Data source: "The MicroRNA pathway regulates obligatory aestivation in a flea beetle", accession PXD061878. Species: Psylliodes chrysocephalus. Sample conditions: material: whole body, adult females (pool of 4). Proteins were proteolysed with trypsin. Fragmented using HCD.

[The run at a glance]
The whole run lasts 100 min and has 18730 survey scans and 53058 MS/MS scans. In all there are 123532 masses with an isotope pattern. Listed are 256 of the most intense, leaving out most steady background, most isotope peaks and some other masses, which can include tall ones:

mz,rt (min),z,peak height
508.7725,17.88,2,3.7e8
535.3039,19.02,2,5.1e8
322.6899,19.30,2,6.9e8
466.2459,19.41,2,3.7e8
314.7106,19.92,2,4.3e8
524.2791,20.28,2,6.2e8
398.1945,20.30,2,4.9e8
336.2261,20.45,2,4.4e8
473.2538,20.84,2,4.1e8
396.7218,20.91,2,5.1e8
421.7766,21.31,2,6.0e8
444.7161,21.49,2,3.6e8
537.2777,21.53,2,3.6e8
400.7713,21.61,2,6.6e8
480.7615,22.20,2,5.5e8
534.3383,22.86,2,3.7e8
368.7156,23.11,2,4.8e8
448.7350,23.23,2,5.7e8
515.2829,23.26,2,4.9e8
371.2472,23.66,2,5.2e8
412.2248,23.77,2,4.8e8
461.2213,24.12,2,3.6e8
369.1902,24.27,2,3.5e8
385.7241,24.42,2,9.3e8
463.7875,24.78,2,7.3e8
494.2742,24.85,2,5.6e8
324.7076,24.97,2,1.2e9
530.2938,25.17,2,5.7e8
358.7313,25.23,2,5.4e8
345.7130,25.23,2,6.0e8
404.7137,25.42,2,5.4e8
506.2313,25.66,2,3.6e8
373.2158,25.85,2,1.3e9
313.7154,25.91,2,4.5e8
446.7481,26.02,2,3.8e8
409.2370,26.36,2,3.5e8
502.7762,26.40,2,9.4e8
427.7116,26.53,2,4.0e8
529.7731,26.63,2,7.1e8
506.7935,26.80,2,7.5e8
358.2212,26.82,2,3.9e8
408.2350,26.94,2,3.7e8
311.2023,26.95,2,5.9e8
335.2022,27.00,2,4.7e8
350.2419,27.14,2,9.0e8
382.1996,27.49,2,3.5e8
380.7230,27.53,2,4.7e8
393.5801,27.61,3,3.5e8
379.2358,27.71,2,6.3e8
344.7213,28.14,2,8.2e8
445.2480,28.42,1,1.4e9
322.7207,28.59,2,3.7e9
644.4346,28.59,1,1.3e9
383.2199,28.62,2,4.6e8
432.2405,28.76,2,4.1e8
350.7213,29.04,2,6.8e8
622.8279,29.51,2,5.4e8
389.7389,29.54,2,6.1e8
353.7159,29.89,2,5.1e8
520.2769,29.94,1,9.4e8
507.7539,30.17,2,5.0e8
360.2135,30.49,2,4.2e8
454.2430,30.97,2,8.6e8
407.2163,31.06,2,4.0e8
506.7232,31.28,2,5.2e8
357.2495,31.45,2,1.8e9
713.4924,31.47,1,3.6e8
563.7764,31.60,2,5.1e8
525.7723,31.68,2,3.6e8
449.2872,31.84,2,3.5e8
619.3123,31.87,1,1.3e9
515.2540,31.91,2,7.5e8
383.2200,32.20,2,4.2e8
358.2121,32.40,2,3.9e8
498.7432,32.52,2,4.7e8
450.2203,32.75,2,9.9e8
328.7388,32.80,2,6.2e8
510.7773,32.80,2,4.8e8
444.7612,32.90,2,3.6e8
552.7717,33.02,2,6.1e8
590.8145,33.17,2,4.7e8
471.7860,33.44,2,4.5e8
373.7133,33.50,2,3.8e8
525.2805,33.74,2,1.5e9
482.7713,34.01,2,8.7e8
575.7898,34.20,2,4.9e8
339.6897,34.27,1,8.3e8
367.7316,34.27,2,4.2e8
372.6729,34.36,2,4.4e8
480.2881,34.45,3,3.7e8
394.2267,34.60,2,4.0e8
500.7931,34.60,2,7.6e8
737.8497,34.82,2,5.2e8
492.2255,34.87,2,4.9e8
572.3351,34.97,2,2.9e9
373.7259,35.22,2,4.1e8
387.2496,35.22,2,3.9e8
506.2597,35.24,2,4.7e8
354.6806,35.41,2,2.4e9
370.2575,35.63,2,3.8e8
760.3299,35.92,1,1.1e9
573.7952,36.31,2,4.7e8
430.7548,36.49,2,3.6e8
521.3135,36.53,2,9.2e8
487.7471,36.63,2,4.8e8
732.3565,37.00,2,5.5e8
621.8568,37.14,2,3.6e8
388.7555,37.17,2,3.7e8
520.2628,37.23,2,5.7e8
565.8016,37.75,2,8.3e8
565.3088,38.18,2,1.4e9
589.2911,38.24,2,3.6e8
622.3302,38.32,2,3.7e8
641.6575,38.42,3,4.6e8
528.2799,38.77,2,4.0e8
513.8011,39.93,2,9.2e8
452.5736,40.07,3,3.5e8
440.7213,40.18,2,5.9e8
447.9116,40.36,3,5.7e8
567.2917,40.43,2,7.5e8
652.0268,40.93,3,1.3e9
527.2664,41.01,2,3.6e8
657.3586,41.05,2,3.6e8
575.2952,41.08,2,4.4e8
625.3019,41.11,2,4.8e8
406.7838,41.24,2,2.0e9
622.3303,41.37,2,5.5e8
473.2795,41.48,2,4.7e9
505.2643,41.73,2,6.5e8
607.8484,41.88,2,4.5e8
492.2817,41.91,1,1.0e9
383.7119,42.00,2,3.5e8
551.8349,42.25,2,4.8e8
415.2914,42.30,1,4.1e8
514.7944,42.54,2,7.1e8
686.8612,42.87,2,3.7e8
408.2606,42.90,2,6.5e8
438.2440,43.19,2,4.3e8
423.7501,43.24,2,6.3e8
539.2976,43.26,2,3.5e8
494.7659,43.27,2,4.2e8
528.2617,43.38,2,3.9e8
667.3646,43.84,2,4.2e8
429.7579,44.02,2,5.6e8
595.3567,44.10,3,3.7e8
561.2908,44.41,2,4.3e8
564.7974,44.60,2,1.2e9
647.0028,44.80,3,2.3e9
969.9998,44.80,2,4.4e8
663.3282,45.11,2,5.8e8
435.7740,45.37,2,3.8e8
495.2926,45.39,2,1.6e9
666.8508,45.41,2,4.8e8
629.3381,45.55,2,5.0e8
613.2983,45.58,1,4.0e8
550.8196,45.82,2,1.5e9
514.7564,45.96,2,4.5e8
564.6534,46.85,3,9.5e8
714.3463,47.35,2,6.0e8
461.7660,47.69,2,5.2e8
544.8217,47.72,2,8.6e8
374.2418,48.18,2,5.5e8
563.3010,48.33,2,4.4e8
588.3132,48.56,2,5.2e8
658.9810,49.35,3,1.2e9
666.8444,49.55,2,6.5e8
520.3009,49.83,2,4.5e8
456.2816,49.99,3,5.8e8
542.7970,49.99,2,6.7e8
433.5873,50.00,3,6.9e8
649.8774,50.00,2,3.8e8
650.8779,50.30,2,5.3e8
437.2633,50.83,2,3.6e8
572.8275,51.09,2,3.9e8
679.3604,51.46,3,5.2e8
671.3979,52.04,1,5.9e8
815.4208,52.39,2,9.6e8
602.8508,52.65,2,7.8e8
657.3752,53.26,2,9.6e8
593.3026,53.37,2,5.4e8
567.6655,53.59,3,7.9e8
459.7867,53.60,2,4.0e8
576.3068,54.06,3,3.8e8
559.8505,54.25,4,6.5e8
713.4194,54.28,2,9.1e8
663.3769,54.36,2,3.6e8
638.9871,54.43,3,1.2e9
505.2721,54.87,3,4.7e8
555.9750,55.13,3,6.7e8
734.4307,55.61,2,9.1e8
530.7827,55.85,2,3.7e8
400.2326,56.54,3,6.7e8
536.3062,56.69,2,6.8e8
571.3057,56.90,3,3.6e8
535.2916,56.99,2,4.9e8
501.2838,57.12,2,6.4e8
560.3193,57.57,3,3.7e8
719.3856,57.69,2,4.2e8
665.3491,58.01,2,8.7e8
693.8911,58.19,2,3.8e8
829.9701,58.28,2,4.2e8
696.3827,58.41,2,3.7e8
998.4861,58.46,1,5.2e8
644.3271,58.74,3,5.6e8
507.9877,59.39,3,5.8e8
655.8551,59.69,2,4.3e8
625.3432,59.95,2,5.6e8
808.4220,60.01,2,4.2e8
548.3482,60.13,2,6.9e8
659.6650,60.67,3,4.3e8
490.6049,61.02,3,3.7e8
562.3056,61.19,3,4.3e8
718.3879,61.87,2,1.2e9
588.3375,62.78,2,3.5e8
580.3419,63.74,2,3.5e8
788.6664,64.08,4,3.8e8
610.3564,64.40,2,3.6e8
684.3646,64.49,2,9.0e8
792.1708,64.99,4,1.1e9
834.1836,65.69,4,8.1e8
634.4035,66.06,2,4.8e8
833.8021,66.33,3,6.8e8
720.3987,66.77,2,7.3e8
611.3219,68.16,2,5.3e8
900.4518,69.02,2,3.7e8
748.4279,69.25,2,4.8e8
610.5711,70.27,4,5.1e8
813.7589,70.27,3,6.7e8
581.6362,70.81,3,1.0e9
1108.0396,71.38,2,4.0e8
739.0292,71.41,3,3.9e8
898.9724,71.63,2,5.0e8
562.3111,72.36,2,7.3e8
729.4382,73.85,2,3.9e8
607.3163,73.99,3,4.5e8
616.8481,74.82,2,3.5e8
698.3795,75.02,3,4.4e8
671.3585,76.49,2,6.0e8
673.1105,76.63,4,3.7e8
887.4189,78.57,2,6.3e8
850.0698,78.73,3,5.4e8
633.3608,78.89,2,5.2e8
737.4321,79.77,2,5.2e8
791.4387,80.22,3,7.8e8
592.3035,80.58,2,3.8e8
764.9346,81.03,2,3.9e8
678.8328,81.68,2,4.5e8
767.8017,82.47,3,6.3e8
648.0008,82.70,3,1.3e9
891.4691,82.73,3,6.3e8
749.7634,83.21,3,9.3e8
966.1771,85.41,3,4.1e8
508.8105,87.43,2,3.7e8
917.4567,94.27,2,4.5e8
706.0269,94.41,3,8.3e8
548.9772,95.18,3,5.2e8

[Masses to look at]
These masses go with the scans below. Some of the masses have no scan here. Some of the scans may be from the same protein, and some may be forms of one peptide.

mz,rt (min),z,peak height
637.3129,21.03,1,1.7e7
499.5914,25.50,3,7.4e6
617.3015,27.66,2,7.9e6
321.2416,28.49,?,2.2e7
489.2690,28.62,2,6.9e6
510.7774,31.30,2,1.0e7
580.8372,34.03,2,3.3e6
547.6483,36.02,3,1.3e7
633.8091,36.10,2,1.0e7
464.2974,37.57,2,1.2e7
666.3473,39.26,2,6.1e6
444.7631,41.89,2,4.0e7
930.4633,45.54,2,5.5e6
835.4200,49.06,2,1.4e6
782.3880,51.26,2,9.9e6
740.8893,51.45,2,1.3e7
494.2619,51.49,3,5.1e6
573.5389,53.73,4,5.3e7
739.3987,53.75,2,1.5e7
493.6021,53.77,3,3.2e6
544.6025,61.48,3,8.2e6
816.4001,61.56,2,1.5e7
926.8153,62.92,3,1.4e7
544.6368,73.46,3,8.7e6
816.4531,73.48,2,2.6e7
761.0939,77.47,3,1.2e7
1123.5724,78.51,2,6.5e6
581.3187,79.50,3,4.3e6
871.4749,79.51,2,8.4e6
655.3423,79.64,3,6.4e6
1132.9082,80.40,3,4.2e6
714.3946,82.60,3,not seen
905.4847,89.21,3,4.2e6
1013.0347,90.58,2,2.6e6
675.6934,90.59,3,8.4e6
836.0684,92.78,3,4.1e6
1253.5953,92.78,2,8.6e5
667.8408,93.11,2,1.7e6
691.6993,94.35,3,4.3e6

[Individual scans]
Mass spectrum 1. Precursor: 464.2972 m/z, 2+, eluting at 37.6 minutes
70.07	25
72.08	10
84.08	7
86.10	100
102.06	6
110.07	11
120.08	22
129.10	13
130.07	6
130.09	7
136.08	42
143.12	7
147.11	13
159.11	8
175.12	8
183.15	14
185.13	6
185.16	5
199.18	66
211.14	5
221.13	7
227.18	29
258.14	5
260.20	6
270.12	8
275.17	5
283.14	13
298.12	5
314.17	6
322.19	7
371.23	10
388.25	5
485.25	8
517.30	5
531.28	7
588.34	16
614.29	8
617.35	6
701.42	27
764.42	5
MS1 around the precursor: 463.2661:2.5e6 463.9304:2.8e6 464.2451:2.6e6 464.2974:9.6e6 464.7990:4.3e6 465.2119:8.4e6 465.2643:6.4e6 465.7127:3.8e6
Proposed peptides:
1. LLIAELQK: 99%
Annotation: [(147.11, "y1"), (275.17, "y2"), (388.25, "y3"), (517.30, "y4"), (588.34, "y5"), (701.42, "y6"), (227.18, "b2"), (129.10, "y1-H2O"), (130.09, "y1-NH3"), (258.14, "y2-NH3"), (371.23, "y3-NH3"), (199.18, "a2"), (185.13, "internal IA"), (314.17, "internal IAE"), (84.08, "imm K-NH3"), (86.10, "imm L/I"), (102.06, "imm E")]

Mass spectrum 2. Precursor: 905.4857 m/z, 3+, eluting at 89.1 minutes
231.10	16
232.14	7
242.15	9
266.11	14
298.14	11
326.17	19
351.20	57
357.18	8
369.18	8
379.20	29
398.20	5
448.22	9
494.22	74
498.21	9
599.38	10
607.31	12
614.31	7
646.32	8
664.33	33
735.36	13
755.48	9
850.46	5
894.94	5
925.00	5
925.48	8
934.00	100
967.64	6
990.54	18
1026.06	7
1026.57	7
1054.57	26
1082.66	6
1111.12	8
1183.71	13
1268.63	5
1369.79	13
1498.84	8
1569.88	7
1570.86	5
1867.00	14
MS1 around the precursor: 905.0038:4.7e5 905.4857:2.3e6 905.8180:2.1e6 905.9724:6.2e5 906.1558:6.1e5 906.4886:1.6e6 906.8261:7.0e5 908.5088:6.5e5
Proposed peptides:
1. (-17.03)-QGPIDLGAIPAEAEWTDIVRPIIEK: 99%
Annotation: [(599.38, "y5"), (755.48, "y6"), (967.64, "y8"), (1082.66, "y9"), (1183.71, "y10"), (1369.79, "y11"), (1498.84, "y12"), (1569.88, "y13"), (1867.00, "y16"), (934.00, "y16++"), (990.54, "y17++"), (1026.06, "y18++"), (1054.57, "y19++"), (1111.12, "y20++"), (266.11, "b3"), (379.20, "b4"), (494.22, "b5"), (607.31, "b6"), (664.33, "b7"), (735.36, "b8"), (925.00, "y16-H2O++"), (925.48, "y16-NH3++"), (646.32, "b7-H2O"), (351.20, "a4"), (242.15, "internal LGA"), (298.14, "internal PAE"), (326.17, "internal PID"), (357.18, "internal DLGA"), (369.18, "internal PAEA")]

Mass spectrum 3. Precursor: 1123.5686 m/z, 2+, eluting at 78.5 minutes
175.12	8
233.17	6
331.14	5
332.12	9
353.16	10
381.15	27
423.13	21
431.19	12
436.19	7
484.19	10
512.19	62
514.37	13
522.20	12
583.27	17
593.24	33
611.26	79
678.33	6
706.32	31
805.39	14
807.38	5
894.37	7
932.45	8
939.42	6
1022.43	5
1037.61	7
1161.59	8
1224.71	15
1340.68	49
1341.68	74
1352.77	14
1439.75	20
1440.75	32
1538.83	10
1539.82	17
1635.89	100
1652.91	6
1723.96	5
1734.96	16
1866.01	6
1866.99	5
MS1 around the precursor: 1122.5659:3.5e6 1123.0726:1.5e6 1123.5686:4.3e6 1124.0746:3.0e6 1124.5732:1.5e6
Proposed peptides:
1. DFC(+57.02)VALVVPNQQNLEDLAAK as its M+2 isotope: 65%
2. DFC(+57.02)VALVVPN(+0.98)QQNLEDLAAK as its M+1 isotope: 10%
3. DFC(+57.02)VALVVPNQQN(+0.98)LEDLAAK as its M+1 isotope: 10%
Annotation under the best match: [(1340.68, "y12"), (1439.75, "y13"), (1538.83, "y14"), (423.13, "b3"), (522.20, "b4"), (593.24, "b5"), (706.32, "b6"), (805.39, "b7"), (678.33, "a6"), (331.14, "internal C(+57.02)VA"), (1341.68, "y12 M+1"), (1440.75, "y13 M+1"), (1539.82, "y14 M+1")]

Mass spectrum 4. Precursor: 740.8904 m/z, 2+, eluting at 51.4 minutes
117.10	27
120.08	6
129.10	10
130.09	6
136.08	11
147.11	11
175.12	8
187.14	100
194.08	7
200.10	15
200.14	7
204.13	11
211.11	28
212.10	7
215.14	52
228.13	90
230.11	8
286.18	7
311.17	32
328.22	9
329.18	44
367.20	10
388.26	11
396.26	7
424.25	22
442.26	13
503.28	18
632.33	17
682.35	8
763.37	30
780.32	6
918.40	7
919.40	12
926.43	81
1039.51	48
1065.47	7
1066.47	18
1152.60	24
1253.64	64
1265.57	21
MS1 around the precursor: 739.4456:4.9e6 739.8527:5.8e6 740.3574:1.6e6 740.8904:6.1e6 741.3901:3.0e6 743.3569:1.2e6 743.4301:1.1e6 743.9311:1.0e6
Proposed peptides:
1. VQTLIYMEDQLK: 99%
Annotation: [(147.11, "y1"), (388.26, "y3"), (503.28, "y4"), (632.33, "y5"), (763.37, "y6"), (926.43, "y7"), (1039.51, "y8"), (1152.60, "y9"), (1253.64, "y10"), (228.13, "b2"), (329.18, "b3"), (442.26, "b4"), (129.10, "y1-H2O"), (130.09, "y1-NH3"), (682.35, "y11-H2O++"), (211.11, "b2-NH3"), (311.17, "b3-H2O"), (424.25, "b4-H2O"), (200.14, "a2"), (212.10, "internal QT-H2O"), (230.11, "internal QT"), (328.22, "internal TLI"), (136.08, "imm Y")]
Probable co-eluting peptide: TIAQFYEQMYGK, charge 2, m/z 739.85; its peaks: y2 204.13, b2 215.14, b3 286.18, y3 367.20, y7 918.40, y8 1065.47

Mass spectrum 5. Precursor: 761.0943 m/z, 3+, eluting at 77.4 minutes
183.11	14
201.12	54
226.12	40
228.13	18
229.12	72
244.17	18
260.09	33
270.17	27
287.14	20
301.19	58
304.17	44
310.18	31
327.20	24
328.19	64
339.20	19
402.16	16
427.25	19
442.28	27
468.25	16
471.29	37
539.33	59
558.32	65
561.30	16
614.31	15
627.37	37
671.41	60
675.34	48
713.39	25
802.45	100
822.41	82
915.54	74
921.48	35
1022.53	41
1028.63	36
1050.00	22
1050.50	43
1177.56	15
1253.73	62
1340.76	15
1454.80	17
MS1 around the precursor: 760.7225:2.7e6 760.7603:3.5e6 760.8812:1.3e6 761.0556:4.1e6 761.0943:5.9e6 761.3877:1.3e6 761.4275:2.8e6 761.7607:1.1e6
Proposed peptides:
1. EVIVSGGAINSPQLLMLSGIGPK as its M+1 isotope: 75%
2. EVVISGGAINSPQLLMLSGIGPK as its M+1 isotope: 20%
Annotation under the best match: [(244.17, "y2"), (301.19, "y3"), (471.29, "y5"), (558.32, "y6"), (671.41, "y7"), (802.45, "y8"), (915.54, "y9"), (1253.73, "y12"), (627.37, "y12++"), (1340.76, "y13"), (1454.80, "y14"), (229.12, "b2"), (713.39, "b8"), (327.20, "y7-H2O++"), (201.12, "a2"), (226.12, "internal PQ"), (228.13, "internal IN"), (339.20, "internal PQL")]

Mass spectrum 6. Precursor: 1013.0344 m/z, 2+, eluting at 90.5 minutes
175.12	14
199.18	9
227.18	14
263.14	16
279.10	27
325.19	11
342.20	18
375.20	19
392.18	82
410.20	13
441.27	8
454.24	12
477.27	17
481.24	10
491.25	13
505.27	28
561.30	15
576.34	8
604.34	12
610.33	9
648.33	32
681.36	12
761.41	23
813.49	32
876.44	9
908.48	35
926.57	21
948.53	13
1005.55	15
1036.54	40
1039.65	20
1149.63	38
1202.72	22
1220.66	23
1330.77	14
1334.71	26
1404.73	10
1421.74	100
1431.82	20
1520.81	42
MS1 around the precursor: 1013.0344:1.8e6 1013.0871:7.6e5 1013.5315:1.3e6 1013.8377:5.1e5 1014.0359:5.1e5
Proposed peptides:
1. YDLLVSNALQFLSSVAER: 99%
Annotation: [(175.12, "y1"), (375.20, "y3"), (561.30, "y5"), (648.33, "y6"), (761.41, "y7"), (908.48, "y8"), (1036.54, "y9"), (1149.63, "y10"), (1220.66, "y11"), (1334.71, "y12"), (1421.74, "y13"), (1520.81, "y14"), (279.10, "b2"), (392.18, "b3"), (505.27, "b4"), (604.34, "b5"), (876.44, "b8"), (477.27, "a4"), (576.34, "a5"), (199.18, "internal LL-CO"), (227.18, "internal LL"), (342.20, "internal DLL")]

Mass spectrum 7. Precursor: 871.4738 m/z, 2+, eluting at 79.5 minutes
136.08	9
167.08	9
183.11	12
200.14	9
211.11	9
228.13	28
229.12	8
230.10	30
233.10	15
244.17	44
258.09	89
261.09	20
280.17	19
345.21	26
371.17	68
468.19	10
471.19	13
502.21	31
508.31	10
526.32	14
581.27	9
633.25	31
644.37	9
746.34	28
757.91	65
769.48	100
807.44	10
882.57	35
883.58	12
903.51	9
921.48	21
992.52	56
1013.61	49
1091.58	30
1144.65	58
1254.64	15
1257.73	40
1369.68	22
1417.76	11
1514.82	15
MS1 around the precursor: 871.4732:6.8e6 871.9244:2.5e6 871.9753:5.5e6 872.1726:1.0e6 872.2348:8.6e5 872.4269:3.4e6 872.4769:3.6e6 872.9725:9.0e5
Proposed peptides:
1. LNPC(+57.02)LMMIPTLLTPK: 99%
Annotation: [(244.17, "y2"), (345.21, "y3"), (769.48, "y7"), (882.57, "y8"), (1013.61, "y9"), (1144.65, "y10"), (1257.73, "y11"), (1417.76, "y12"), (1514.82, "y13"), (757.91, "y13++"), (228.13, "b2"), (211.11, "b2-NH3"), (468.19, "b4-NH3"), (581.27, "b5-NH3"), (200.14, "a2"), (230.10, "internal PC(+57.02)-CO"), (258.09, "internal PC(+57.02)"), (371.17, "internal PC(+57.02)L"), (502.21, "internal PC(+57.02)LM"), (526.32, "internal PTLLT"), (633.25, "internal PC(+57.02)LMM"), (746.34, "internal PC(+57.02)LMMI")]

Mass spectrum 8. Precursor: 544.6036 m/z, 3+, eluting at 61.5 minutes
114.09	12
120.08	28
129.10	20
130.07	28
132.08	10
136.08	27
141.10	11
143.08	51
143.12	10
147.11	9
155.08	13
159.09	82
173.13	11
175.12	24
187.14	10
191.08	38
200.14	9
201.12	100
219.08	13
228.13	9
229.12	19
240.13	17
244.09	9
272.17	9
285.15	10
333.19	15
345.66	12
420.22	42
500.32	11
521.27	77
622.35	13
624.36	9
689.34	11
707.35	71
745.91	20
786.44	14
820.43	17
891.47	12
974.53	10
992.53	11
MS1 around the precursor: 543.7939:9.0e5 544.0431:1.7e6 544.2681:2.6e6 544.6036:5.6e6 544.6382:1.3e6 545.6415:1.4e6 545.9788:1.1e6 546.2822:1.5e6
Proposed peptides:
1. SMGSLYTALWTSGTR as its M+1 isotope: 99%
Annotation: [(175.12, "y1"), (333.19, "y3"), (420.22, "y4"), (521.27, "y5"), (707.35, "y6"), (820.43, "y7"), (891.47, "y8"), (992.53, "y9"), (219.08, "b2"), (689.34, "y6-H2O"), (345.66, "y6-NH3++"), (191.08, "a2"), (173.13, "internal SL-CO"), (201.12, "internal SL"), (136.08, "imm Y"), (159.09, "imm W")]

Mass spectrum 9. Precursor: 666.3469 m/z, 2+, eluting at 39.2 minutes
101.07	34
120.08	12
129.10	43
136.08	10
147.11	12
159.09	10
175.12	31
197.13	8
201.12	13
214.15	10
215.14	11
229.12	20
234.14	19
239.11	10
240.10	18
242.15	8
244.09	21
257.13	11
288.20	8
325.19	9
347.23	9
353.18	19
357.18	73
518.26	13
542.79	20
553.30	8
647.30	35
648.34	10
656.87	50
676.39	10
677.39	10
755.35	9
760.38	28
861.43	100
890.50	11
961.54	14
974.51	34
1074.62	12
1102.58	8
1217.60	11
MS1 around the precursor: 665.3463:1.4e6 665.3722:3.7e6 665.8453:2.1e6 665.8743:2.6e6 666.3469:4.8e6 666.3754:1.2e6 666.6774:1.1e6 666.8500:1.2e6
Proposed peptides:
1. IDQITIEEVDR as its M+1 isotope: 99%
Annotation: [(175.12, "y1"), (518.26, "y4"), (647.30, "y5"), (760.38, "y6"), (861.43, "y7"), (974.51, "y8"), (1102.58, "y9"), (1217.60, "y10"), (229.12, "b2"), (357.18, "b3"), (542.79, "y9-H2O++"), (553.30, "b5-H2O"), (201.12, "a2"), (197.13, "internal IT-H2O"), (214.15, "internal QI-CO"), (215.14, "internal IT"), (242.15, "internal QI"), (244.09, "internal DQ"), (101.07, "imm Q")]

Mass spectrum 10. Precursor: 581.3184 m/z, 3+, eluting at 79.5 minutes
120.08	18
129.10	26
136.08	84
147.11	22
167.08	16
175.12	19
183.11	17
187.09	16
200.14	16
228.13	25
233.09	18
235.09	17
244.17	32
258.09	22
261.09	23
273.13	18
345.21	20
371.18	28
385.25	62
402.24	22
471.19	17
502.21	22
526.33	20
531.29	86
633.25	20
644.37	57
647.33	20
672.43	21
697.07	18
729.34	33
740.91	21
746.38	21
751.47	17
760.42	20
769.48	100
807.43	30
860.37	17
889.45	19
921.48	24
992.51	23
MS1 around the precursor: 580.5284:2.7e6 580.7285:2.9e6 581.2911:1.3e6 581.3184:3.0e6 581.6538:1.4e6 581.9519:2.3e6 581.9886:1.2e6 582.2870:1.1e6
The same neutral mass as scan 7, in a different charge state and at about the same time. Shared peaks include that scan's b2, y2, y3 and y7.
Proposed peptides:
1. LNPC(+57.02)LMMIPTLLTPK: 99%
Annotation: [(147.11, "y1"), (244.17, "y2"), (345.21, "y3"), (672.43, "y6"), (769.48, "y7"), (385.25, "y7++"), (228.13, "b2"), (729.34, "b6"), (129.10, "y1-H2O"), (751.47, "y7-H2O"), (200.14, "a2"), (371.18, "internal PC(+57.02)L"), (502.21, "internal PC(+57.02)LM"), (526.33, "internal PTLLT"), (633.25, "internal PC(+57.02)LMM")]
Probable co-eluting peptide: EMIDYVANYLENIR, charge 3, m/z 581.62; its peaks: y1 175.12, b2 261.09, y3 402.24, y4 531.29, y5 644.37, y6 807.43, y7 921.48, y8 992.51

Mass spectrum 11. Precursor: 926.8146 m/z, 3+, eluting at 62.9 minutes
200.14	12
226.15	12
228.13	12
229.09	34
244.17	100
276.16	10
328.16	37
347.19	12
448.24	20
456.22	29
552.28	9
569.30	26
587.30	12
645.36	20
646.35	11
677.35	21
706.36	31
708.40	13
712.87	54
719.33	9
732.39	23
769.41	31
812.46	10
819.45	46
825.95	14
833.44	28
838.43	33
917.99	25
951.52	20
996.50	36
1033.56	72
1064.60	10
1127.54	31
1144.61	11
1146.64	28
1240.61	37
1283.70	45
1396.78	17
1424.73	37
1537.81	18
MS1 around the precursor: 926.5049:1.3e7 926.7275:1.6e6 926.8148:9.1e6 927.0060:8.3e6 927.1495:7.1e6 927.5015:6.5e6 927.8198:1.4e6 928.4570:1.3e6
Proposed peptides:
1. SSIVAEPPKTDDIAIIMYTSGSTGVPK as its M+1 isotope: 90%
Annotation: [(244.17, "y2"), (645.36, "y7"), (732.39, "y8"), (833.44, "y9"), (996.50, "y10"), (1127.54, "y11"), (587.30, "b6"), (1240.61, "b12"), (677.35, "b13++"), (1424.73, "b14"), (712.87, "b14++"), (1537.81, "b15"), (769.41, "b15++"), (825.95, "b16++"), (226.15, "y2-H2O")]

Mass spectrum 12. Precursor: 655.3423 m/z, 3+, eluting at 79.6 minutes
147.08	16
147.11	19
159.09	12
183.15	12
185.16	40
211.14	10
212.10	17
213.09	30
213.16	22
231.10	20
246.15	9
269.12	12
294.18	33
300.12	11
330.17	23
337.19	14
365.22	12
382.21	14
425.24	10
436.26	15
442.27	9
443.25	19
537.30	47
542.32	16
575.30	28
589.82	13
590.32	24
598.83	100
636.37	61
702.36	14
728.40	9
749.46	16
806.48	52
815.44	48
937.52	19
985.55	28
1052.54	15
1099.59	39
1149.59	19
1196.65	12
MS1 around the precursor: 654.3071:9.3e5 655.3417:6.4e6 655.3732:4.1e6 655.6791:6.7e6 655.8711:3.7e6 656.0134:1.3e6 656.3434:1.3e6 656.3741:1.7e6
Proposed peptides:
1. LVTEVWSPDMGLVTAAFK: 99%
Annotation: [(147.11, "y1"), (294.18, "y2"), (365.22, "y3"), (436.26, "y4"), (537.30, "y5"), (636.37, "y6"), (749.46, "y7"), (806.48, "y8"), (937.52, "y9"), (1052.54, "y10"), (1149.59, "y11"), (575.30, "y11++"), (213.16, "b2"), (443.25, "b4"), (542.32, "b5"), (728.40, "b6"), (425.24, "b4-H2O"), (185.16, "a2"), (213.09, "internal PD"), (231.10, "internal TE"), (300.12, "internal SPD"), (330.17, "internal VTE"), (159.09, "imm W")]
Probable co-eluting peptide: IPNGILNFFFK, charge 2, m/z 655.37; its peaks: b2 211.14, b4 382.21, y5 702.36, y6 815.44, y8 985.55, y9 1099.59, y10 1196.65

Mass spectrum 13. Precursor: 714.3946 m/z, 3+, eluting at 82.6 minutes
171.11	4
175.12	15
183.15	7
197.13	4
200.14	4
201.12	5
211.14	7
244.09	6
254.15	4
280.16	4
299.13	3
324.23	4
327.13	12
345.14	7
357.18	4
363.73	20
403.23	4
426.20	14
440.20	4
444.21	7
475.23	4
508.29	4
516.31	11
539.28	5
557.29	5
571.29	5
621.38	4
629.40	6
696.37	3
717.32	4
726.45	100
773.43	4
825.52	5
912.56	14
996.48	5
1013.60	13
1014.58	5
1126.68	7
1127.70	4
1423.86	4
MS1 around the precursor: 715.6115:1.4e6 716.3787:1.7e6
Proposed peptides:
1. GDATVLC(+57.02)PTVLTSVPLILDR as its M+1 isotope: 99%
Annotation: [(175.12, "y1"), (403.23, "y3"), (516.31, "y4"), (629.40, "y5"), (726.45, "y6"), (363.73, "y6++"), (825.52, "y7"), (912.56, "y8"), (1013.60, "y9"), (1126.68, "y10"), (1423.86, "y13"), (244.09, "b3"), (345.14, "b4"), (444.21, "b5"), (557.29, "b6"), (717.32, "b7"), (327.13, "b4-H2O"), (426.20, "b5-H2O"), (539.28, "b6-H2O"), (996.48, "b10-H2O"), (183.15, "internal PL-CO"), (197.13, "internal VP"), (201.12, "internal TV"), (211.14, "internal PL"), (324.23, "internal PLI")]

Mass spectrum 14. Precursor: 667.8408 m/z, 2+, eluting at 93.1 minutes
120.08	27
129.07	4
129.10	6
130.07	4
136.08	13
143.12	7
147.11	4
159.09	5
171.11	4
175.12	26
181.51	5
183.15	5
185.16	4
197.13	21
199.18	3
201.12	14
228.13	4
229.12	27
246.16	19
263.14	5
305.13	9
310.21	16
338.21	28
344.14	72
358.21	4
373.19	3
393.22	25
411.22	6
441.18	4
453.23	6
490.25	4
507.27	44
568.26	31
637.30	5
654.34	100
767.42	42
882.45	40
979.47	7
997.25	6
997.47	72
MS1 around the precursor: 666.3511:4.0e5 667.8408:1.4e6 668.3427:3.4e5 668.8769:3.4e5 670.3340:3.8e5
Proposed peptides: no confident match

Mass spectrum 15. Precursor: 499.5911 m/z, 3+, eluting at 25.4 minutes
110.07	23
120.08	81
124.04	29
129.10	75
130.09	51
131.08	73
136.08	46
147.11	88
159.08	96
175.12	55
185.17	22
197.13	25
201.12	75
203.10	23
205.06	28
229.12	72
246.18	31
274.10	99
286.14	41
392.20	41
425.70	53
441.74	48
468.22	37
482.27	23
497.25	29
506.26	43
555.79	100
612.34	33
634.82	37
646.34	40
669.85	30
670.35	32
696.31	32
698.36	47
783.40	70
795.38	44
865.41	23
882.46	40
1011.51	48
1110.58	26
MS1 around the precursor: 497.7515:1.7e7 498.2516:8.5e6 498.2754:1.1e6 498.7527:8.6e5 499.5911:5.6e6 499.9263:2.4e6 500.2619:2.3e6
Proposed peptides:
1. TGDIVEVHEDGVVK: 99%
Annotation: [(147.11, "y1"), (246.18, "y2"), (646.34, "y6"), (783.40, "y7"), (392.20, "y7++"), (882.46, "y8"), (441.74, "y8++"), (1011.51, "y9"), (506.26, "y9++"), (1110.58, "y10"), (555.79, "y10++"), (612.34, "y11++"), (669.85, "y12++"), (698.36, "y13++"), (159.08, "b2"), (274.10, "b3"), (129.10, "y1-H2O"), (130.09, "y1-NH3"), (497.25, "y9-H2O++"), (131.08, "a2"), (201.12, "internal DI-CO"), (229.12, "internal DI"), (286.14, "internal GDI"), (110.07, "imm H"), (670.35, "y12++ M+1")]

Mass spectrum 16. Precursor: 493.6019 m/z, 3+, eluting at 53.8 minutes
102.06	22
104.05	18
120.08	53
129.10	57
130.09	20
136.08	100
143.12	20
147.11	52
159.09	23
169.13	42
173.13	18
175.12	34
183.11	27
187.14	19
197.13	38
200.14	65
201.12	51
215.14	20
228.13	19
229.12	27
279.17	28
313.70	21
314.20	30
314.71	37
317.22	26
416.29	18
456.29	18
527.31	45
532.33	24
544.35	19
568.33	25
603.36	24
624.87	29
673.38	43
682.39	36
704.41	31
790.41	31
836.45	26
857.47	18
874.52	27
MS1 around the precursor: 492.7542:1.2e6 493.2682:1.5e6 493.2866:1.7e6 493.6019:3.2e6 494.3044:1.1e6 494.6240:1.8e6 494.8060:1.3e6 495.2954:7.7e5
Proposed peptides:
1. ISLQEAYEQVGIK as its M+1 isotope: 99%
Annotation: [(147.11, "y1"), (317.22, "y3"), (416.29, "y4"), (544.35, "y5"), (673.38, "y6"), (836.45, "y7"), (201.12, "b2"), (314.20, "b3"), (129.10, "y1-H2O"), (130.09, "y1-NH3"), (527.31, "y5-NH3"), (183.11, "b2-H2O"), (173.13, "a2"), (102.06, "imm E"), (136.08, "imm Y")]

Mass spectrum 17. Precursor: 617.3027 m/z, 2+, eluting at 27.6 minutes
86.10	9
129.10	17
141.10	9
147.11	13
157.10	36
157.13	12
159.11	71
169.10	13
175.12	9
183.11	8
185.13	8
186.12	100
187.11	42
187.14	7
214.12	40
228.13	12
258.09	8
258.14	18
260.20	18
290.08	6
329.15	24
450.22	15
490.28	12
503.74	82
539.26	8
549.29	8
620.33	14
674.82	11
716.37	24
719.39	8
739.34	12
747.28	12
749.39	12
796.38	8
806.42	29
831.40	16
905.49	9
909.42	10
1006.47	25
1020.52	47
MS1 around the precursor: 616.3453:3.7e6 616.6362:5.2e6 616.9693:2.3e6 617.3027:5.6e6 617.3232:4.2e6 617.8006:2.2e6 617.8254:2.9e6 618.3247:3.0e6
Proposed peptides:
1. VGAPC(+57.02)TIC(+57.02)DIK: 99%
Annotation: [(147.11, "y1"), (260.20, "y2"), (749.39, "y6"), (909.42, "y7"), (1006.47, "y8"), (503.74, "y8++"), (539.26, "y9++"), (157.10, "b2"), (228.13, "b3"), (129.10, "a2"), (747.28, "internal PC(+57.02)TIC(+57.02)D"), (86.10, "imm L/I")]
Probable co-eluting peptide: NVDVSVAVSTDK, charge 2, m/z 617.32; its peaks: b2 214.12, b3 329.15, y4 450.22, y5 549.29, y6 620.33, y7 719.39, y8 806.42, y9 905.49, y10 1020.52

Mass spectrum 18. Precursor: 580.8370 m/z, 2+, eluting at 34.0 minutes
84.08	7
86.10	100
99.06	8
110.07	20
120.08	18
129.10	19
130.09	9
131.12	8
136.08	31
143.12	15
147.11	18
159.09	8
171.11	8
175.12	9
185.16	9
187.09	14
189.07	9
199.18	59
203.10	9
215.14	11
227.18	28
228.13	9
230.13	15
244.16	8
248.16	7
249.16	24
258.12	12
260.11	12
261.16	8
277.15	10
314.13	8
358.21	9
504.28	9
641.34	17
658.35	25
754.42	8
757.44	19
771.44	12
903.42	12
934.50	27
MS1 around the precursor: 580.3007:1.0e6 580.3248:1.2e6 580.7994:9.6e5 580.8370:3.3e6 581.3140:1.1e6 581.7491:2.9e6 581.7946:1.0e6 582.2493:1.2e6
Proposed peptides:
1. LIYISNVNPK: 95%
Annotation: [(147.11, "y1"), (244.16, "y2"), (358.21, "y3"), (658.35, "y6"), (771.44, "y7"), (934.50, "y8"), (227.18, "b2"), (129.10, "y1-H2O"), (130.09, "y1-NH3"), (199.18, "a2"), (249.16, "internal IY-CO"), (277.15, "internal IY"), (84.08, "imm K-NH3"), (86.10, "imm L/I"), (136.08, "imm Y")]

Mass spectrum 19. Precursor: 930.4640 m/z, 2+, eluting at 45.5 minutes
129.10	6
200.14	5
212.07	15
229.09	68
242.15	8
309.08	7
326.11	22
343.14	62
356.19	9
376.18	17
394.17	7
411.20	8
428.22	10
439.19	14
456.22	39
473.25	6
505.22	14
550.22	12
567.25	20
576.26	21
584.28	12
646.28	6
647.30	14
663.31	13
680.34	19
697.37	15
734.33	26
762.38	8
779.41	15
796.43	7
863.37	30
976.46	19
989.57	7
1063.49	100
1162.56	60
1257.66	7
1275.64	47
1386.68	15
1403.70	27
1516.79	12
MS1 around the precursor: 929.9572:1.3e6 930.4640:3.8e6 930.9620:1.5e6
Proposed peptides:
1. NNNLQLVSIESAAENDK as its M+1 isotope: 99%
Annotation: [(376.18, "y3"), (505.22, "y4"), (576.26, "y5"), (647.30, "y6"), (734.33, "y7"), (863.37, "y8"), (976.46, "y9"), (1063.49, "y10"), (1162.56, "y11"), (1275.64, "y12"), (1403.70, "y13"), (1516.79, "y14"), (229.09, "b2"), (343.14, "b3"), (456.22, "b4"), (584.28, "b5"), (697.37, "b6"), (796.43, "b7"), (129.10, "y1-H2O"), (1386.68, "y13-NH3"), (212.07, "b2-NH3"), (326.11, "b3-NH3"), (439.19, "b4-NH3"), (567.25, "b5-NH3"), (680.34, "b6-NH3"), (779.41, "b7-NH3"), (428.22, "a4"), (242.15, "internal LQ"), (356.19, "internal NLQ")]

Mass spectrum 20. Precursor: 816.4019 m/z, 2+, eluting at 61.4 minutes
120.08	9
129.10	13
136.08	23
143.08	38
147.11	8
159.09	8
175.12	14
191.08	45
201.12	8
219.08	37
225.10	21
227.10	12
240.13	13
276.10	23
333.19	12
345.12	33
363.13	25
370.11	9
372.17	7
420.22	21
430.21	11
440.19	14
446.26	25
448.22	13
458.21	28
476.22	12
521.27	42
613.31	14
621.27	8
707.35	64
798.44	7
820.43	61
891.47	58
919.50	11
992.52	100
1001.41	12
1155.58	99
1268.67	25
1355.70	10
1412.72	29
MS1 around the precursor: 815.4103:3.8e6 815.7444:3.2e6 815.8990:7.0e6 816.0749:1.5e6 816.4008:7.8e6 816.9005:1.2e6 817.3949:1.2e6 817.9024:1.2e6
Proposed peptides:
1. SMGSLYTALWTSGTR as its M+1 isotope: 99%
Annotation: [(175.12, "y1"), (333.19, "y3"), (420.22, "y4"), (521.27, "y5"), (707.35, "y6"), (820.43, "y7"), (891.47, "y8"), (992.52, "y9"), (1155.58, "y10"), (1268.67, "y11"), (1355.70, "y12"), (1412.72, "y13"), (219.08, "b2"), (276.10, "b3"), (363.13, "b4"), (476.22, "b5"), (345.12, "b4-H2O"), (458.21, "b5-H2O"), (621.27, "b6-H2O"), (191.08, "a2"), (448.22, "a5"), (201.12, "internal SL"), (136.08, "imm Y"), (159.09, "imm W")]

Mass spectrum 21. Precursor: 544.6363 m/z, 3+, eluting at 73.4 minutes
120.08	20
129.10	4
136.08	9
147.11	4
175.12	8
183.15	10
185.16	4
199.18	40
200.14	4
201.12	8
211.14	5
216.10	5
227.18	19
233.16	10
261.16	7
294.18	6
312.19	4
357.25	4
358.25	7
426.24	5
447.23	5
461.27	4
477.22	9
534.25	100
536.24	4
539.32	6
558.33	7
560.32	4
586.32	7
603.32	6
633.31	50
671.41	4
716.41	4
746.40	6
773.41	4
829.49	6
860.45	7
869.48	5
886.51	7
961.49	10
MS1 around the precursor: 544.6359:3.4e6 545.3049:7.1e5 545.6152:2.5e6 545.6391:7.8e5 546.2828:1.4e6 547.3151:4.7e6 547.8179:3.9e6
Proposed peptides:
1. LIFSPITNLVGGNMR: 99%
Annotation: [(175.12, "y1"), (477.22, "y4"), (534.25, "y5"), (633.31, "y6"), (746.40, "y7"), (860.45, "y8"), (961.49, "y9"), (586.32, "y11++"), (227.18, "b2"), (461.27, "b4"), (558.33, "b5"), (671.41, "b6"), (886.51, "b8"), (869.48, "b8-NH3"), (199.18, "a2"), (183.15, "internal PI-CO"), (211.14, "internal PI"), (216.10, "internal TN"), (233.16, "internal IF-CO"), (261.16, "internal IF"), (294.18, "internal PIT-H2O"), (312.19, "internal PIT"), (426.24, "internal PITN"), (539.32, "internal PITNL"), (120.08, "imm F")]

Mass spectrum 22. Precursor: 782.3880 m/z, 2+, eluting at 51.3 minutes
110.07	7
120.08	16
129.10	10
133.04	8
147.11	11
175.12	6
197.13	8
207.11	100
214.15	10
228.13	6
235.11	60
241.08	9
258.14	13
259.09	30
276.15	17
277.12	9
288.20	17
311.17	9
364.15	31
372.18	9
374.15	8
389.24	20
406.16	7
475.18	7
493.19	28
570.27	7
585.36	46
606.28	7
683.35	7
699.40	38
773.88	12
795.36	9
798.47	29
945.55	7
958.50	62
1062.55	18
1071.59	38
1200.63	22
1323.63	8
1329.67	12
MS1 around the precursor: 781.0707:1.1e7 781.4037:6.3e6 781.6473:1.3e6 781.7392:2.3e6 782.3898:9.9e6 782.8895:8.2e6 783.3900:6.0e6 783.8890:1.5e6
Proposed peptides:
1. SFEELC(+57.02)VNPVIEK: 99%
Annotation: [(147.11, "y1"), (276.15, "y2"), (389.24, "y3"), (585.36, "y5"), (699.40, "y6"), (798.47, "y7"), (958.50, "y8"), (1071.59, "y9"), (1200.63, "y10"), (1329.67, "y11"), (235.11, "b2"), (364.15, "b3"), (493.19, "b4"), (606.28, "b5"), (129.10, "y1-H2O"), (258.14, "y2-H2O"), (475.18, "b4-H2O"), (207.11, "a2"), (773.88, "precursor-NH3++"), (197.13, "internal PV"), (241.08, "internal EE-H2O"), (259.09, "internal EE"), (277.12, "internal FE"), (311.17, "internal VNP"), (372.18, "internal EEL"), (374.15, "internal C(+57.02)VN"), (406.16, "internal FEE"), (120.08, "imm F"), (133.04, "imm C(cam)")]

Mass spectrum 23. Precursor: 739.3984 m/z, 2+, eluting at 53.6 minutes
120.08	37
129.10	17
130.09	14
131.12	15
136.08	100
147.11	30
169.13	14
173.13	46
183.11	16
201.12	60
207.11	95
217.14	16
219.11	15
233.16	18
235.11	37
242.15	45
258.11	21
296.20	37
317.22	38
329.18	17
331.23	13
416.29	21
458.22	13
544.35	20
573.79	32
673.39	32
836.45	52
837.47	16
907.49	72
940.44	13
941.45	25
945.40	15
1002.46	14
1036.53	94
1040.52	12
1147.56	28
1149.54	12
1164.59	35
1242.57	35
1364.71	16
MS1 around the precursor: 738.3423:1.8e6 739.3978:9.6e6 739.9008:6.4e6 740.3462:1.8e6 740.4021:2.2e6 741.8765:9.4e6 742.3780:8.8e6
Proposed peptides:
1. ISLQEAYEQVGIK: 99%
Annotation: [(147.11, "y1"), (317.22, "y3"), (416.29, "y4"), (544.35, "y5"), (673.39, "y6"), (836.45, "y7"), (907.49, "y8"), (1036.53, "y9"), (1164.59, "y10"), (1364.71, "y12"), (201.12, "b2"), (129.10, "y1-H2O"), (130.09, "y1-NH3"), (1147.56, "y10-NH3"), (573.79, "y10-H2O++"), (183.11, "b2-H2O"), (296.20, "b3-H2O"), (173.13, "a2"), (207.11, "internal AY-CO"), (235.11, "internal AY"), (242.15, "internal LQ"), (258.11, "internal QE"), (329.18, "internal SLQ"), (458.22, "internal SLQE"), (136.08, "imm Y")]

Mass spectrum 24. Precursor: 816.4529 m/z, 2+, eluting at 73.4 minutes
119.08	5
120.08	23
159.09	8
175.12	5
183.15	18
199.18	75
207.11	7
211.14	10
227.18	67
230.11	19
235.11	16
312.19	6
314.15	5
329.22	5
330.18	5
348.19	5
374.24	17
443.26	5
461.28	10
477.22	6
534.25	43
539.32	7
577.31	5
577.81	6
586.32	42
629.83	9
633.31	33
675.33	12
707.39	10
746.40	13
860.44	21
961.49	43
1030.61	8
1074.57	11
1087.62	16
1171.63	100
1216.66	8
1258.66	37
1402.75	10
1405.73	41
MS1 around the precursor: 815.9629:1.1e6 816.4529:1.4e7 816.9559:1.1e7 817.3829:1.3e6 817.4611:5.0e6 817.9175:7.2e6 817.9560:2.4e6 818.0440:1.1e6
Same neutral mass as scan 21, at another charge and at about the same time. Recurring here: scan 21's y1, y4, y5, y6, y7, y8, y9 and y11++.
Proposed peptides:
1. LIFSPITNLVGGNMR: 99%
Annotation: [(175.12, "y1"), (477.22, "y4"), (534.25, "y5"), (633.31, "y6"), (746.40, "y7"), (860.44, "y8"), (961.49, "y9"), (1074.57, "y10"), (1171.63, "y11"), (586.32, "y11++"), (1258.66, "y12"), (629.83, "y12++"), (1405.73, "y13"), (227.18, "b2"), (374.24, "b3"), (461.28, "b4"), (577.31, "y11-H2O++"), (577.81, "y11-NH3++"), (443.26, "b4-H2O"), (199.18, "a2"), (183.15, "internal PI-CO"), (207.11, "internal FS-CO"), (211.14, "internal PI"), (235.11, "internal FS"), (312.19, "internal PIT"), (330.18, "internal IFS-H2O"), (348.19, "internal IFS"), (539.32, "internal PITNL"), (120.08, "imm F")]

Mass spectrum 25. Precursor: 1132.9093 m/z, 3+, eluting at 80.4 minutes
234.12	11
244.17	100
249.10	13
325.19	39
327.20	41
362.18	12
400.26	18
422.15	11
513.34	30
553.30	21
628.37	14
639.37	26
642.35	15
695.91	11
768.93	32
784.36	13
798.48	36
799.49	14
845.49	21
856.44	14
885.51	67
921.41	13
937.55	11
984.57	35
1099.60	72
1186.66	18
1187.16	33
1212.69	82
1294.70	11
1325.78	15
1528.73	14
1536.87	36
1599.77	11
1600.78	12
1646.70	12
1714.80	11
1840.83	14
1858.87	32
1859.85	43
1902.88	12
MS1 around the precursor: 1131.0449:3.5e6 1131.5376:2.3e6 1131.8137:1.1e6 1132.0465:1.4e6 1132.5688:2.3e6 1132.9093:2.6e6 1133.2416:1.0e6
Proposed peptides:
1. LVNFC(+57.02)LSSPHMEIADGSPNILDVSGLDLGVPK as its M+2 isotope: 90%
Annotation: [(244.17, "y2"), (400.26, "y4"), (513.34, "y5"), (628.37, "y6"), (798.48, "y8"), (885.51, "y9"), (984.57, "y10"), (1099.60, "y11"), (1212.69, "y12"), (1325.78, "y13"), (1536.87, "y15"), (768.93, "y15++"), (327.20, "b3"), (1528.73, "b13"), (1599.77, "b14"), (1714.80, "b15"), (1858.87, "b17"), (1840.83, "b17-H2O"), (921.41, "b17-NH3++"), (325.19, "internal PNI"), (422.15, "internal NFC(+57.02)"), (553.30, "internal PNILD"), (1600.78, "b14 M+1")]

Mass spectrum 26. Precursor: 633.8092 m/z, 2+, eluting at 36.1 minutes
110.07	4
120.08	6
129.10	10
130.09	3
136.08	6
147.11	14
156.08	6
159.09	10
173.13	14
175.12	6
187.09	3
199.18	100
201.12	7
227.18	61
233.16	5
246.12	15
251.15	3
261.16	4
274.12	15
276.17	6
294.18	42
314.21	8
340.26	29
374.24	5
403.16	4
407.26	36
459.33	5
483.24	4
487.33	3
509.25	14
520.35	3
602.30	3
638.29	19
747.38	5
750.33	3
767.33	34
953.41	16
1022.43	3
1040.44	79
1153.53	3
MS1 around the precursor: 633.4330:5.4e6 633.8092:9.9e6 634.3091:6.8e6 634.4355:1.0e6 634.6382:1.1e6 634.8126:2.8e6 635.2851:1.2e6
Proposed peptides:
1. LISWEEGNYR: 99%
Annotation: [(175.12, "y1"), (509.25, "y4"), (638.29, "y5"), (767.33, "y6"), (953.41, "y7"), (1040.44, "y8"), (1153.53, "y9"), (227.18, "b2"), (314.21, "b3"), (1022.43, "y8-H2O"), (199.18, "a2"), (173.13, "internal IS-CO"), (201.12, "internal IS"), (246.12, "internal SW-CO"), (274.12, "internal SW"), (403.16, "internal SWE"), (136.08, "imm Y"), (159.09, "imm W")]

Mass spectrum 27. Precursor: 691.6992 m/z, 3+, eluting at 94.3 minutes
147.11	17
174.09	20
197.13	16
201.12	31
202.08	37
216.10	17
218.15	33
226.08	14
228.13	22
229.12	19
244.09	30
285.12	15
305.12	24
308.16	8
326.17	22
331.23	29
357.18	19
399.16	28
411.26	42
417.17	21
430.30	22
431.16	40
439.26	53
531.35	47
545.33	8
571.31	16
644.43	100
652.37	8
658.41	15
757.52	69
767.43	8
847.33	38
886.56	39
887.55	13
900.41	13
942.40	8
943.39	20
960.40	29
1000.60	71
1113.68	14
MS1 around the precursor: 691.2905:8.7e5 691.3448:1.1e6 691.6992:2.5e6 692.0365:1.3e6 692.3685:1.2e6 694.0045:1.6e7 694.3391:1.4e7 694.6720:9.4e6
Proposed peptides:
1. NSTNPSMDLLNEILTVIAK: 99%
Annotation: [(147.11, "y1"), (218.15, "y2"), (331.23, "y3"), (430.30, "y4"), (531.35, "y5"), (644.43, "y6"), (757.52, "y7"), (886.56, "y8"), (1000.60, "y9"), (1113.68, "y10"), (202.08, "b2"), (417.17, "b4"), (847.33, "b8"), (960.40, "b9"), (201.12, "y2-NH3"), (285.12, "b3-H2O"), (399.16, "b4-H2O"), (942.40, "b9-H2O"), (943.39, "b9-NH3"), (174.09, "a2"), (216.10, "internal TN"), (226.08, "internal NE-H2O"), (228.13, "internal LN"), (229.12, "internal DL"), (244.09, "internal NE"), (357.18, "internal LNE"), (431.16, "internal PSMD")]

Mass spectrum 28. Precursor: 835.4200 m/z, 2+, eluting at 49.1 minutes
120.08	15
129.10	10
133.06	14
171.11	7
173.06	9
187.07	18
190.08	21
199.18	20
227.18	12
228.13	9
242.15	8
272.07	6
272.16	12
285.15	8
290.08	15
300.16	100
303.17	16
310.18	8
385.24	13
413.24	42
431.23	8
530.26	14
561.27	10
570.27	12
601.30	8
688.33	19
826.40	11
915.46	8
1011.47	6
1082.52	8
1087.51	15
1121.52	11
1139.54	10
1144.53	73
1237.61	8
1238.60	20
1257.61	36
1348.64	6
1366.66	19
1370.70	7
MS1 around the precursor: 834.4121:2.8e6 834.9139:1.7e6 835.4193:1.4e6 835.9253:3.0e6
Proposed peptides:
1. GEIIIGGDNISAGYYK: 90%
Annotation: [(310.18, "y2"), (530.26, "y4"), (601.30, "y5"), (688.33, "y6"), (915.46, "y8"), (1087.51, "y10"), (1144.53, "y11"), (1257.61, "y12"), (1370.70, "y13"), (187.07, "b2"), (300.16, "b3"), (413.24, "b4"), (129.10, "y1-H2O"), (272.16, "a3"), (385.24, "a4"), (171.11, "internal IG"), (173.06, "internal GD"), (199.18, "internal II-CO"), (227.18, "internal II"), (228.13, "internal NI")]

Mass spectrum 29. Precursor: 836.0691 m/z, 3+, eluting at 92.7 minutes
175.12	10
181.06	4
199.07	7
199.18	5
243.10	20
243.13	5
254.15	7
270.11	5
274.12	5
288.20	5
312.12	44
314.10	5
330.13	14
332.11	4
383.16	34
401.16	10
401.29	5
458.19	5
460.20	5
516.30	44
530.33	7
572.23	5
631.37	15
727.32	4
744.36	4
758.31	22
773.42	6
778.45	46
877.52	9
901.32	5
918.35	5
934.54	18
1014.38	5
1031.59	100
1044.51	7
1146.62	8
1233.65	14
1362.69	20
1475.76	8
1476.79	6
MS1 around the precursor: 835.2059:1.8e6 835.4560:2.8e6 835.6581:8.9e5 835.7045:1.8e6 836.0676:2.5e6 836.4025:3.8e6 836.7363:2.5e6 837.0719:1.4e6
Proposed peptides:
1. (+42.01)-AESAGNWC(+57.02)LIESDPGVFTELIR: 99%
Annotation: [(175.12, "y1"), (288.20, "y2"), (401.29, "y3"), (530.33, "y4"), (631.37, "y5"), (778.45, "y6"), (877.52, "y7"), (934.54, "y8"), (1031.59, "y9"), (516.30, "y9++"), (1146.62, "y10"), (1233.65, "y11"), (1362.69, "y12"), (1475.76, "y13"), (243.10, "b2"), (330.13, "b3"), (401.16, "b4"), (458.19, "b5"), (572.23, "b6"), (758.31, "b7"), (918.35, "b8"), (1044.51, "y18-H2O++"), (312.12, "b3-H2O"), (383.16, "b4-H2O"), (901.32, "b8-NH3"), (243.13, "internal IE"), (254.15, "internal PGV"), (270.11, "internal DPG"), (274.12, "internal C(+57.02)L"), (314.10, "internal ESD-H2O"), (332.11, "internal ESD"), (460.20, "internal WC(+57.02)L")]

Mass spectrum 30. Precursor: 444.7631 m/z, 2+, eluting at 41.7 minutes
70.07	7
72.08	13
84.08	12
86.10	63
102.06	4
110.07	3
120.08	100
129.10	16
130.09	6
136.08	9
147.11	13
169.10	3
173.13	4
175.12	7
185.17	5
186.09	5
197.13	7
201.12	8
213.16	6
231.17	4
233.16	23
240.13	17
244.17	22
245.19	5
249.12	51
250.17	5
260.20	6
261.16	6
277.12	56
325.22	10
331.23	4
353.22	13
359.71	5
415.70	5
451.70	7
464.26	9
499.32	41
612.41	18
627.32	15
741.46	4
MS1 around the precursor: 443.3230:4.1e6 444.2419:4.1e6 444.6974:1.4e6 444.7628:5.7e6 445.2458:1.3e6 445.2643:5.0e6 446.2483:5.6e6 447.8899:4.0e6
Proposed peptides:
1. FEIPAAIK: 99%
Annotation: [(147.11, "y1"), (260.20, "y2"), (331.23, "y3"), (499.32, "y5"), (250.17, "y5++"), (612.41, "y6"), (741.46, "y7"), (277.12, "b2"), (129.10, "y1-H2O"), (130.09, "y1-NH3"), (249.12, "a2"), (169.10, "internal PA"), (240.13, "internal PAA"), (353.22, "internal IPAA"), (70.07, "imm P"), (84.08, "imm K-NH3"), (86.10, "imm L/I"), (102.06, "imm E"), (120.08, "imm F")]

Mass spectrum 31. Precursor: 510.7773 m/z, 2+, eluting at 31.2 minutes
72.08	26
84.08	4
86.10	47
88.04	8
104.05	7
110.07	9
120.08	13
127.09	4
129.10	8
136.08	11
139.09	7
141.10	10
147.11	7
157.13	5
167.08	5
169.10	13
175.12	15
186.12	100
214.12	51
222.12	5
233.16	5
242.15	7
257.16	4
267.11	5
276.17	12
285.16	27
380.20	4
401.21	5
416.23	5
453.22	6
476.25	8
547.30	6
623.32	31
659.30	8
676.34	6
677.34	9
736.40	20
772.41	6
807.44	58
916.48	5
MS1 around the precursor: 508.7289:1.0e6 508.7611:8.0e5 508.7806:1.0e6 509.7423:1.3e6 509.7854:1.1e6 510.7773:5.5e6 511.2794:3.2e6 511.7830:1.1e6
Proposed peptides:
1. NVAIFAETR: 99%
Annotation: [(175.12, "y1"), (276.17, "y2"), (476.25, "y4"), (623.32, "y5"), (736.40, "y6"), (807.44, "y7"), (214.12, "b2"), (285.16, "b3"), (186.12, "a2"), (257.16, "a3"), (72.08, "imm V"), (86.10, "imm L/I"), (120.08, "imm F")]

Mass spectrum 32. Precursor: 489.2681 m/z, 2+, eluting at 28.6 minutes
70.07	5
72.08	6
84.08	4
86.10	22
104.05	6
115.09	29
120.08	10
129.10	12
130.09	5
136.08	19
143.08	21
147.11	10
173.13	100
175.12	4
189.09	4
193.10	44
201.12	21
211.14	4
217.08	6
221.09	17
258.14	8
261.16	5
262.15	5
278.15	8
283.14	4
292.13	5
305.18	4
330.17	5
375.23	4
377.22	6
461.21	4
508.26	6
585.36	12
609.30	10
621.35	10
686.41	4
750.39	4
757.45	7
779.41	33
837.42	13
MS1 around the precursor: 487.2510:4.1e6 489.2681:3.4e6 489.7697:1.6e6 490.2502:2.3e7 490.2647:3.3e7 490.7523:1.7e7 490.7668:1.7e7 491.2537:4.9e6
Proposed peptides:
1. GYATPLIDK: 85%
Annotation: [(147.11, "y1"), (375.23, "y3"), (585.36, "y5"), (686.41, "y6"), (757.45, "y7"), (221.09, "b2"), (292.13, "b3"), (129.10, "y1-H2O"), (130.09, "y1-NH3"), (193.10, "a2"), (70.07, "imm P"), (84.08, "imm K-NH3"), (86.10, "imm L/I"), (136.08, "imm Y")]
Probable co-eluting peptide: AASELMVMK, charge 2, m/z 490.25; its peaks: b2 143.08, y2 278.15, y3 377.22, y4 508.26, y5 621.35, y6 750.39, y7 837.42

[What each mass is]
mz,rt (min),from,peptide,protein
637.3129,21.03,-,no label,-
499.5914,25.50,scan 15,TGDIVEVHEDGVVK,long-chain-fatty-acid--CoA ligase (A0A9P0CQP0)
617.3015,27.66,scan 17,VGAPC(+57.02)TIC(+57.02)DIK,long-chain-fatty-acid--CoA ligase (A0A9P0CQP0)
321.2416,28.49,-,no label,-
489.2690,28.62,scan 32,GYATPLIDK,long-chain-fatty-acid--CoA ligase (A0A9P0CQP0)
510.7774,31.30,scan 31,NVAIFAETR,long-chain-fatty-acid--CoA ligase (A0A9P0CQP0)
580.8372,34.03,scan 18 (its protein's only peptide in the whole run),LIYISNVNPK,TROVE domain-containing protein (A0A9P0CDW5) (rests on one peptide)
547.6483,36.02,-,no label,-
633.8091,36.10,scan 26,LISWEEGNYR,long-chain-fatty-acid--CoA ligase (A0A9P0CQP0)
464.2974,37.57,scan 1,LLIAELQK,Exportin-2 (A0A9P0CFQ9)
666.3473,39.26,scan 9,IDQITIEEVDR as its M+1 isotope,Developmentally-regulated GTP-binding protein 2 (A0A9P0D254)
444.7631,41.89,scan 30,FEIPAAIK,long-chain-fatty-acid--CoA ligase (A0A9P0CQP0)
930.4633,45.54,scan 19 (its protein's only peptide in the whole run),NNNLQLVSIESAAENDK as its M+1 isotope,C-type lectin domain-containing protein (A0A9P0CQZ1) (rests on one peptide)
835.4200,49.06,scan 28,GEIIIGGDNISAGYYK,long-chain-fatty-acid--CoA ligase (A0A9P0CQP0)
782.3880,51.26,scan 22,SFEELC(+57.02)VNPVIEK,long-chain-fatty-acid--CoA ligase (A0A9P0CQP0)
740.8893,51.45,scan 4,VQTLIYMEDQLK,long-chain-fatty-acid--CoA ligase (A0A9P0CQP0)
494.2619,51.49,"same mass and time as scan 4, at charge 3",VQTLIYMEDQLK,long-chain-fatty-acid--CoA ligase (A0A9P0CQP0)
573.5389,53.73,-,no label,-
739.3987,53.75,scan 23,ISLQEAYEQVGIK,Glucose-methanol-choline oxidoreductase N-terminal domain-containing protein (A0A9P0GEE4)
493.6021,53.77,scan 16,ISLQEAYEQVGIK as its M+1 isotope,Glucose-methanol-choline oxidoreductase N-terminal domain-containing protein (A0A9P0GEE4)
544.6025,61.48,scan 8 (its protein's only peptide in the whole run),SMGSLYTALWTSGTR as its M+1 isotope,C-type lectin domain-containing protein (A0A9P0CQZ1) (rests on one peptide)
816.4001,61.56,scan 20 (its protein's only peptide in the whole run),SMGSLYTALWTSGTR as its M+1 isotope,C-type lectin domain-containing protein (A0A9P0CQZ1) (rests on one peptide)
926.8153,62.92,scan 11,SSIVAEPPKTDDIAIIMYTSGSTGVPK as its M+1 isotope,long-chain-fatty-acid--CoA ligase (A0A9P0CQP0)
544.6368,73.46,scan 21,LIFSPITNLVGGNMR,long-chain-fatty-acid--CoA ligase (A0A9P0CQP0)
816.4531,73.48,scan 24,LIFSPITNLVGGNMR,long-chain-fatty-acid--CoA ligase (A0A9P0CQP0)
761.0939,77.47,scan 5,EVIVSGGAINSPQLLMLSGIGPK as its M+1 isotope (uncertain),"Glucose-methanol-choline oxidoreductase N-terminal domain-containing protein (A0A9P0GEE4), if the peptide is right"
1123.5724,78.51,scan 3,DFC(+57.02)VALVVPNQQNLEDLAAK as its M+2 isotope (uncertain),long-chain-fatty-acid--CoA ligase (A0A9P0CQP0)
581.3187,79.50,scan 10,LNPC(+57.02)LMMIPTLLTPK,Glucose-methanol-choline oxidoreductase N-terminal domain-containing protein (A0A9P0GEE4)
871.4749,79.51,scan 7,LNPC(+57.02)LMMIPTLLTPK,Glucose-methanol-choline oxidoreductase N-terminal domain-containing protein (A0A9P0GEE4)
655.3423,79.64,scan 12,LVTEVWSPDMGLVTAAFK,long-chain-fatty-acid--CoA ligase (A0A9P0CQP0)
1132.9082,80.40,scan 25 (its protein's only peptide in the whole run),LVNFC(+57.02)LSSPHMEIADGSPNILDVSGLDLGVPK as its M+2 isotope,TROVE domain-containing protein (A0A9P0CDW5) (rests on one peptide)
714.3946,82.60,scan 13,GDATVLC(+57.02)PTVLTSVPLILDR as its M+1 isotope,long-chain-fatty-acid--CoA ligase (A0A9P0CQP0)
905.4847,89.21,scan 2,(-17.03)-QGPIDLGAIPAEAEWTDIVRPIIEK,Ubiquitin carboxyl-terminal hydrolase (A0A9P0CF93)
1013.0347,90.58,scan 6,YDLLVSNALQFLSSVAER,Exportin-2 (A0A9P0CFQ9)
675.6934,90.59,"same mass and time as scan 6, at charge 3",YDLLVSNALQFLSSVAER,Exportin-2 (A0A9P0CFQ9)
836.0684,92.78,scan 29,(+42.01)-AESAGNWC(+57.02)LIESDPGVFTELIR,Ubiquitin carboxyl-terminal hydrolase (A0A9P0CF93)
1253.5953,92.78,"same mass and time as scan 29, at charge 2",(+42.01)-AESAGNWC(+57.02)LIESDPGVFTELIR,Ubiquitin carboxyl-terminal hydrolase (A0A9P0CF93)
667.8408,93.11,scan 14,no label,-
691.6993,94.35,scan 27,NSTNPSMDLLNEILTVIAK,Vacuolar protein sorting-associated protein 11 homolog (A0A9P0GCG3)

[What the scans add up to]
- Scans 1 and 6: 2 peptides of Exportin-2 (PSYICH_LOCUS1093, A0A9P0CFQ9). These scans cover residues 311-328 and 824-831 of its 968 residues.
- Scans 2 and 29: 2 peptides of Ubiquitin carboxyl-terminal hydrolase (PSYICH_LOCUS2372, A0A9P0CF93). These scans cover residues 2-23 and 183-207 of its 322 residues.
- Scans 3, 4, 11, 12, 13, 15, 17, 21, 22, 24, 26, 28, 30, 31 and 32: 14 peptides of long-chain-fatty-acid--CoA ligase (PSYICH_LOCUS6098, A0A9P0CQP0). These scans cover residues 162-170, 231-242, 269-295, 369-388, 422-445, 496-516, 525-540, 560-573, 617-636, 643-655 and 673-698 of its 718 residues.
- Scans 7, 10, 16 and 23: 2 peptides of Glucose-methanol-choline oxidoreductase N-terminal domain-containing protein (PSYICH_LOCUS8625, A0A9P0GEE4). These scans cover residues 212-224 and 444-458 of its 612 residues. Scan 5 may belong here too.
- Scans 8, 19 and 20: 2 peptides of C-type lectin domain-containing protein (PSYICH_LOCUS6389, A0A9P0CQZ1). These scans cover residues 57-73 and 80-94 of its 161 residues.
- Scans 18 and 25: 2 peptides of TROVE domain-containing protein (PSYICH_LOCUS1991, A0A9P0CDW5). These scans cover residues 15-24 and 503-534 of its 545 residues.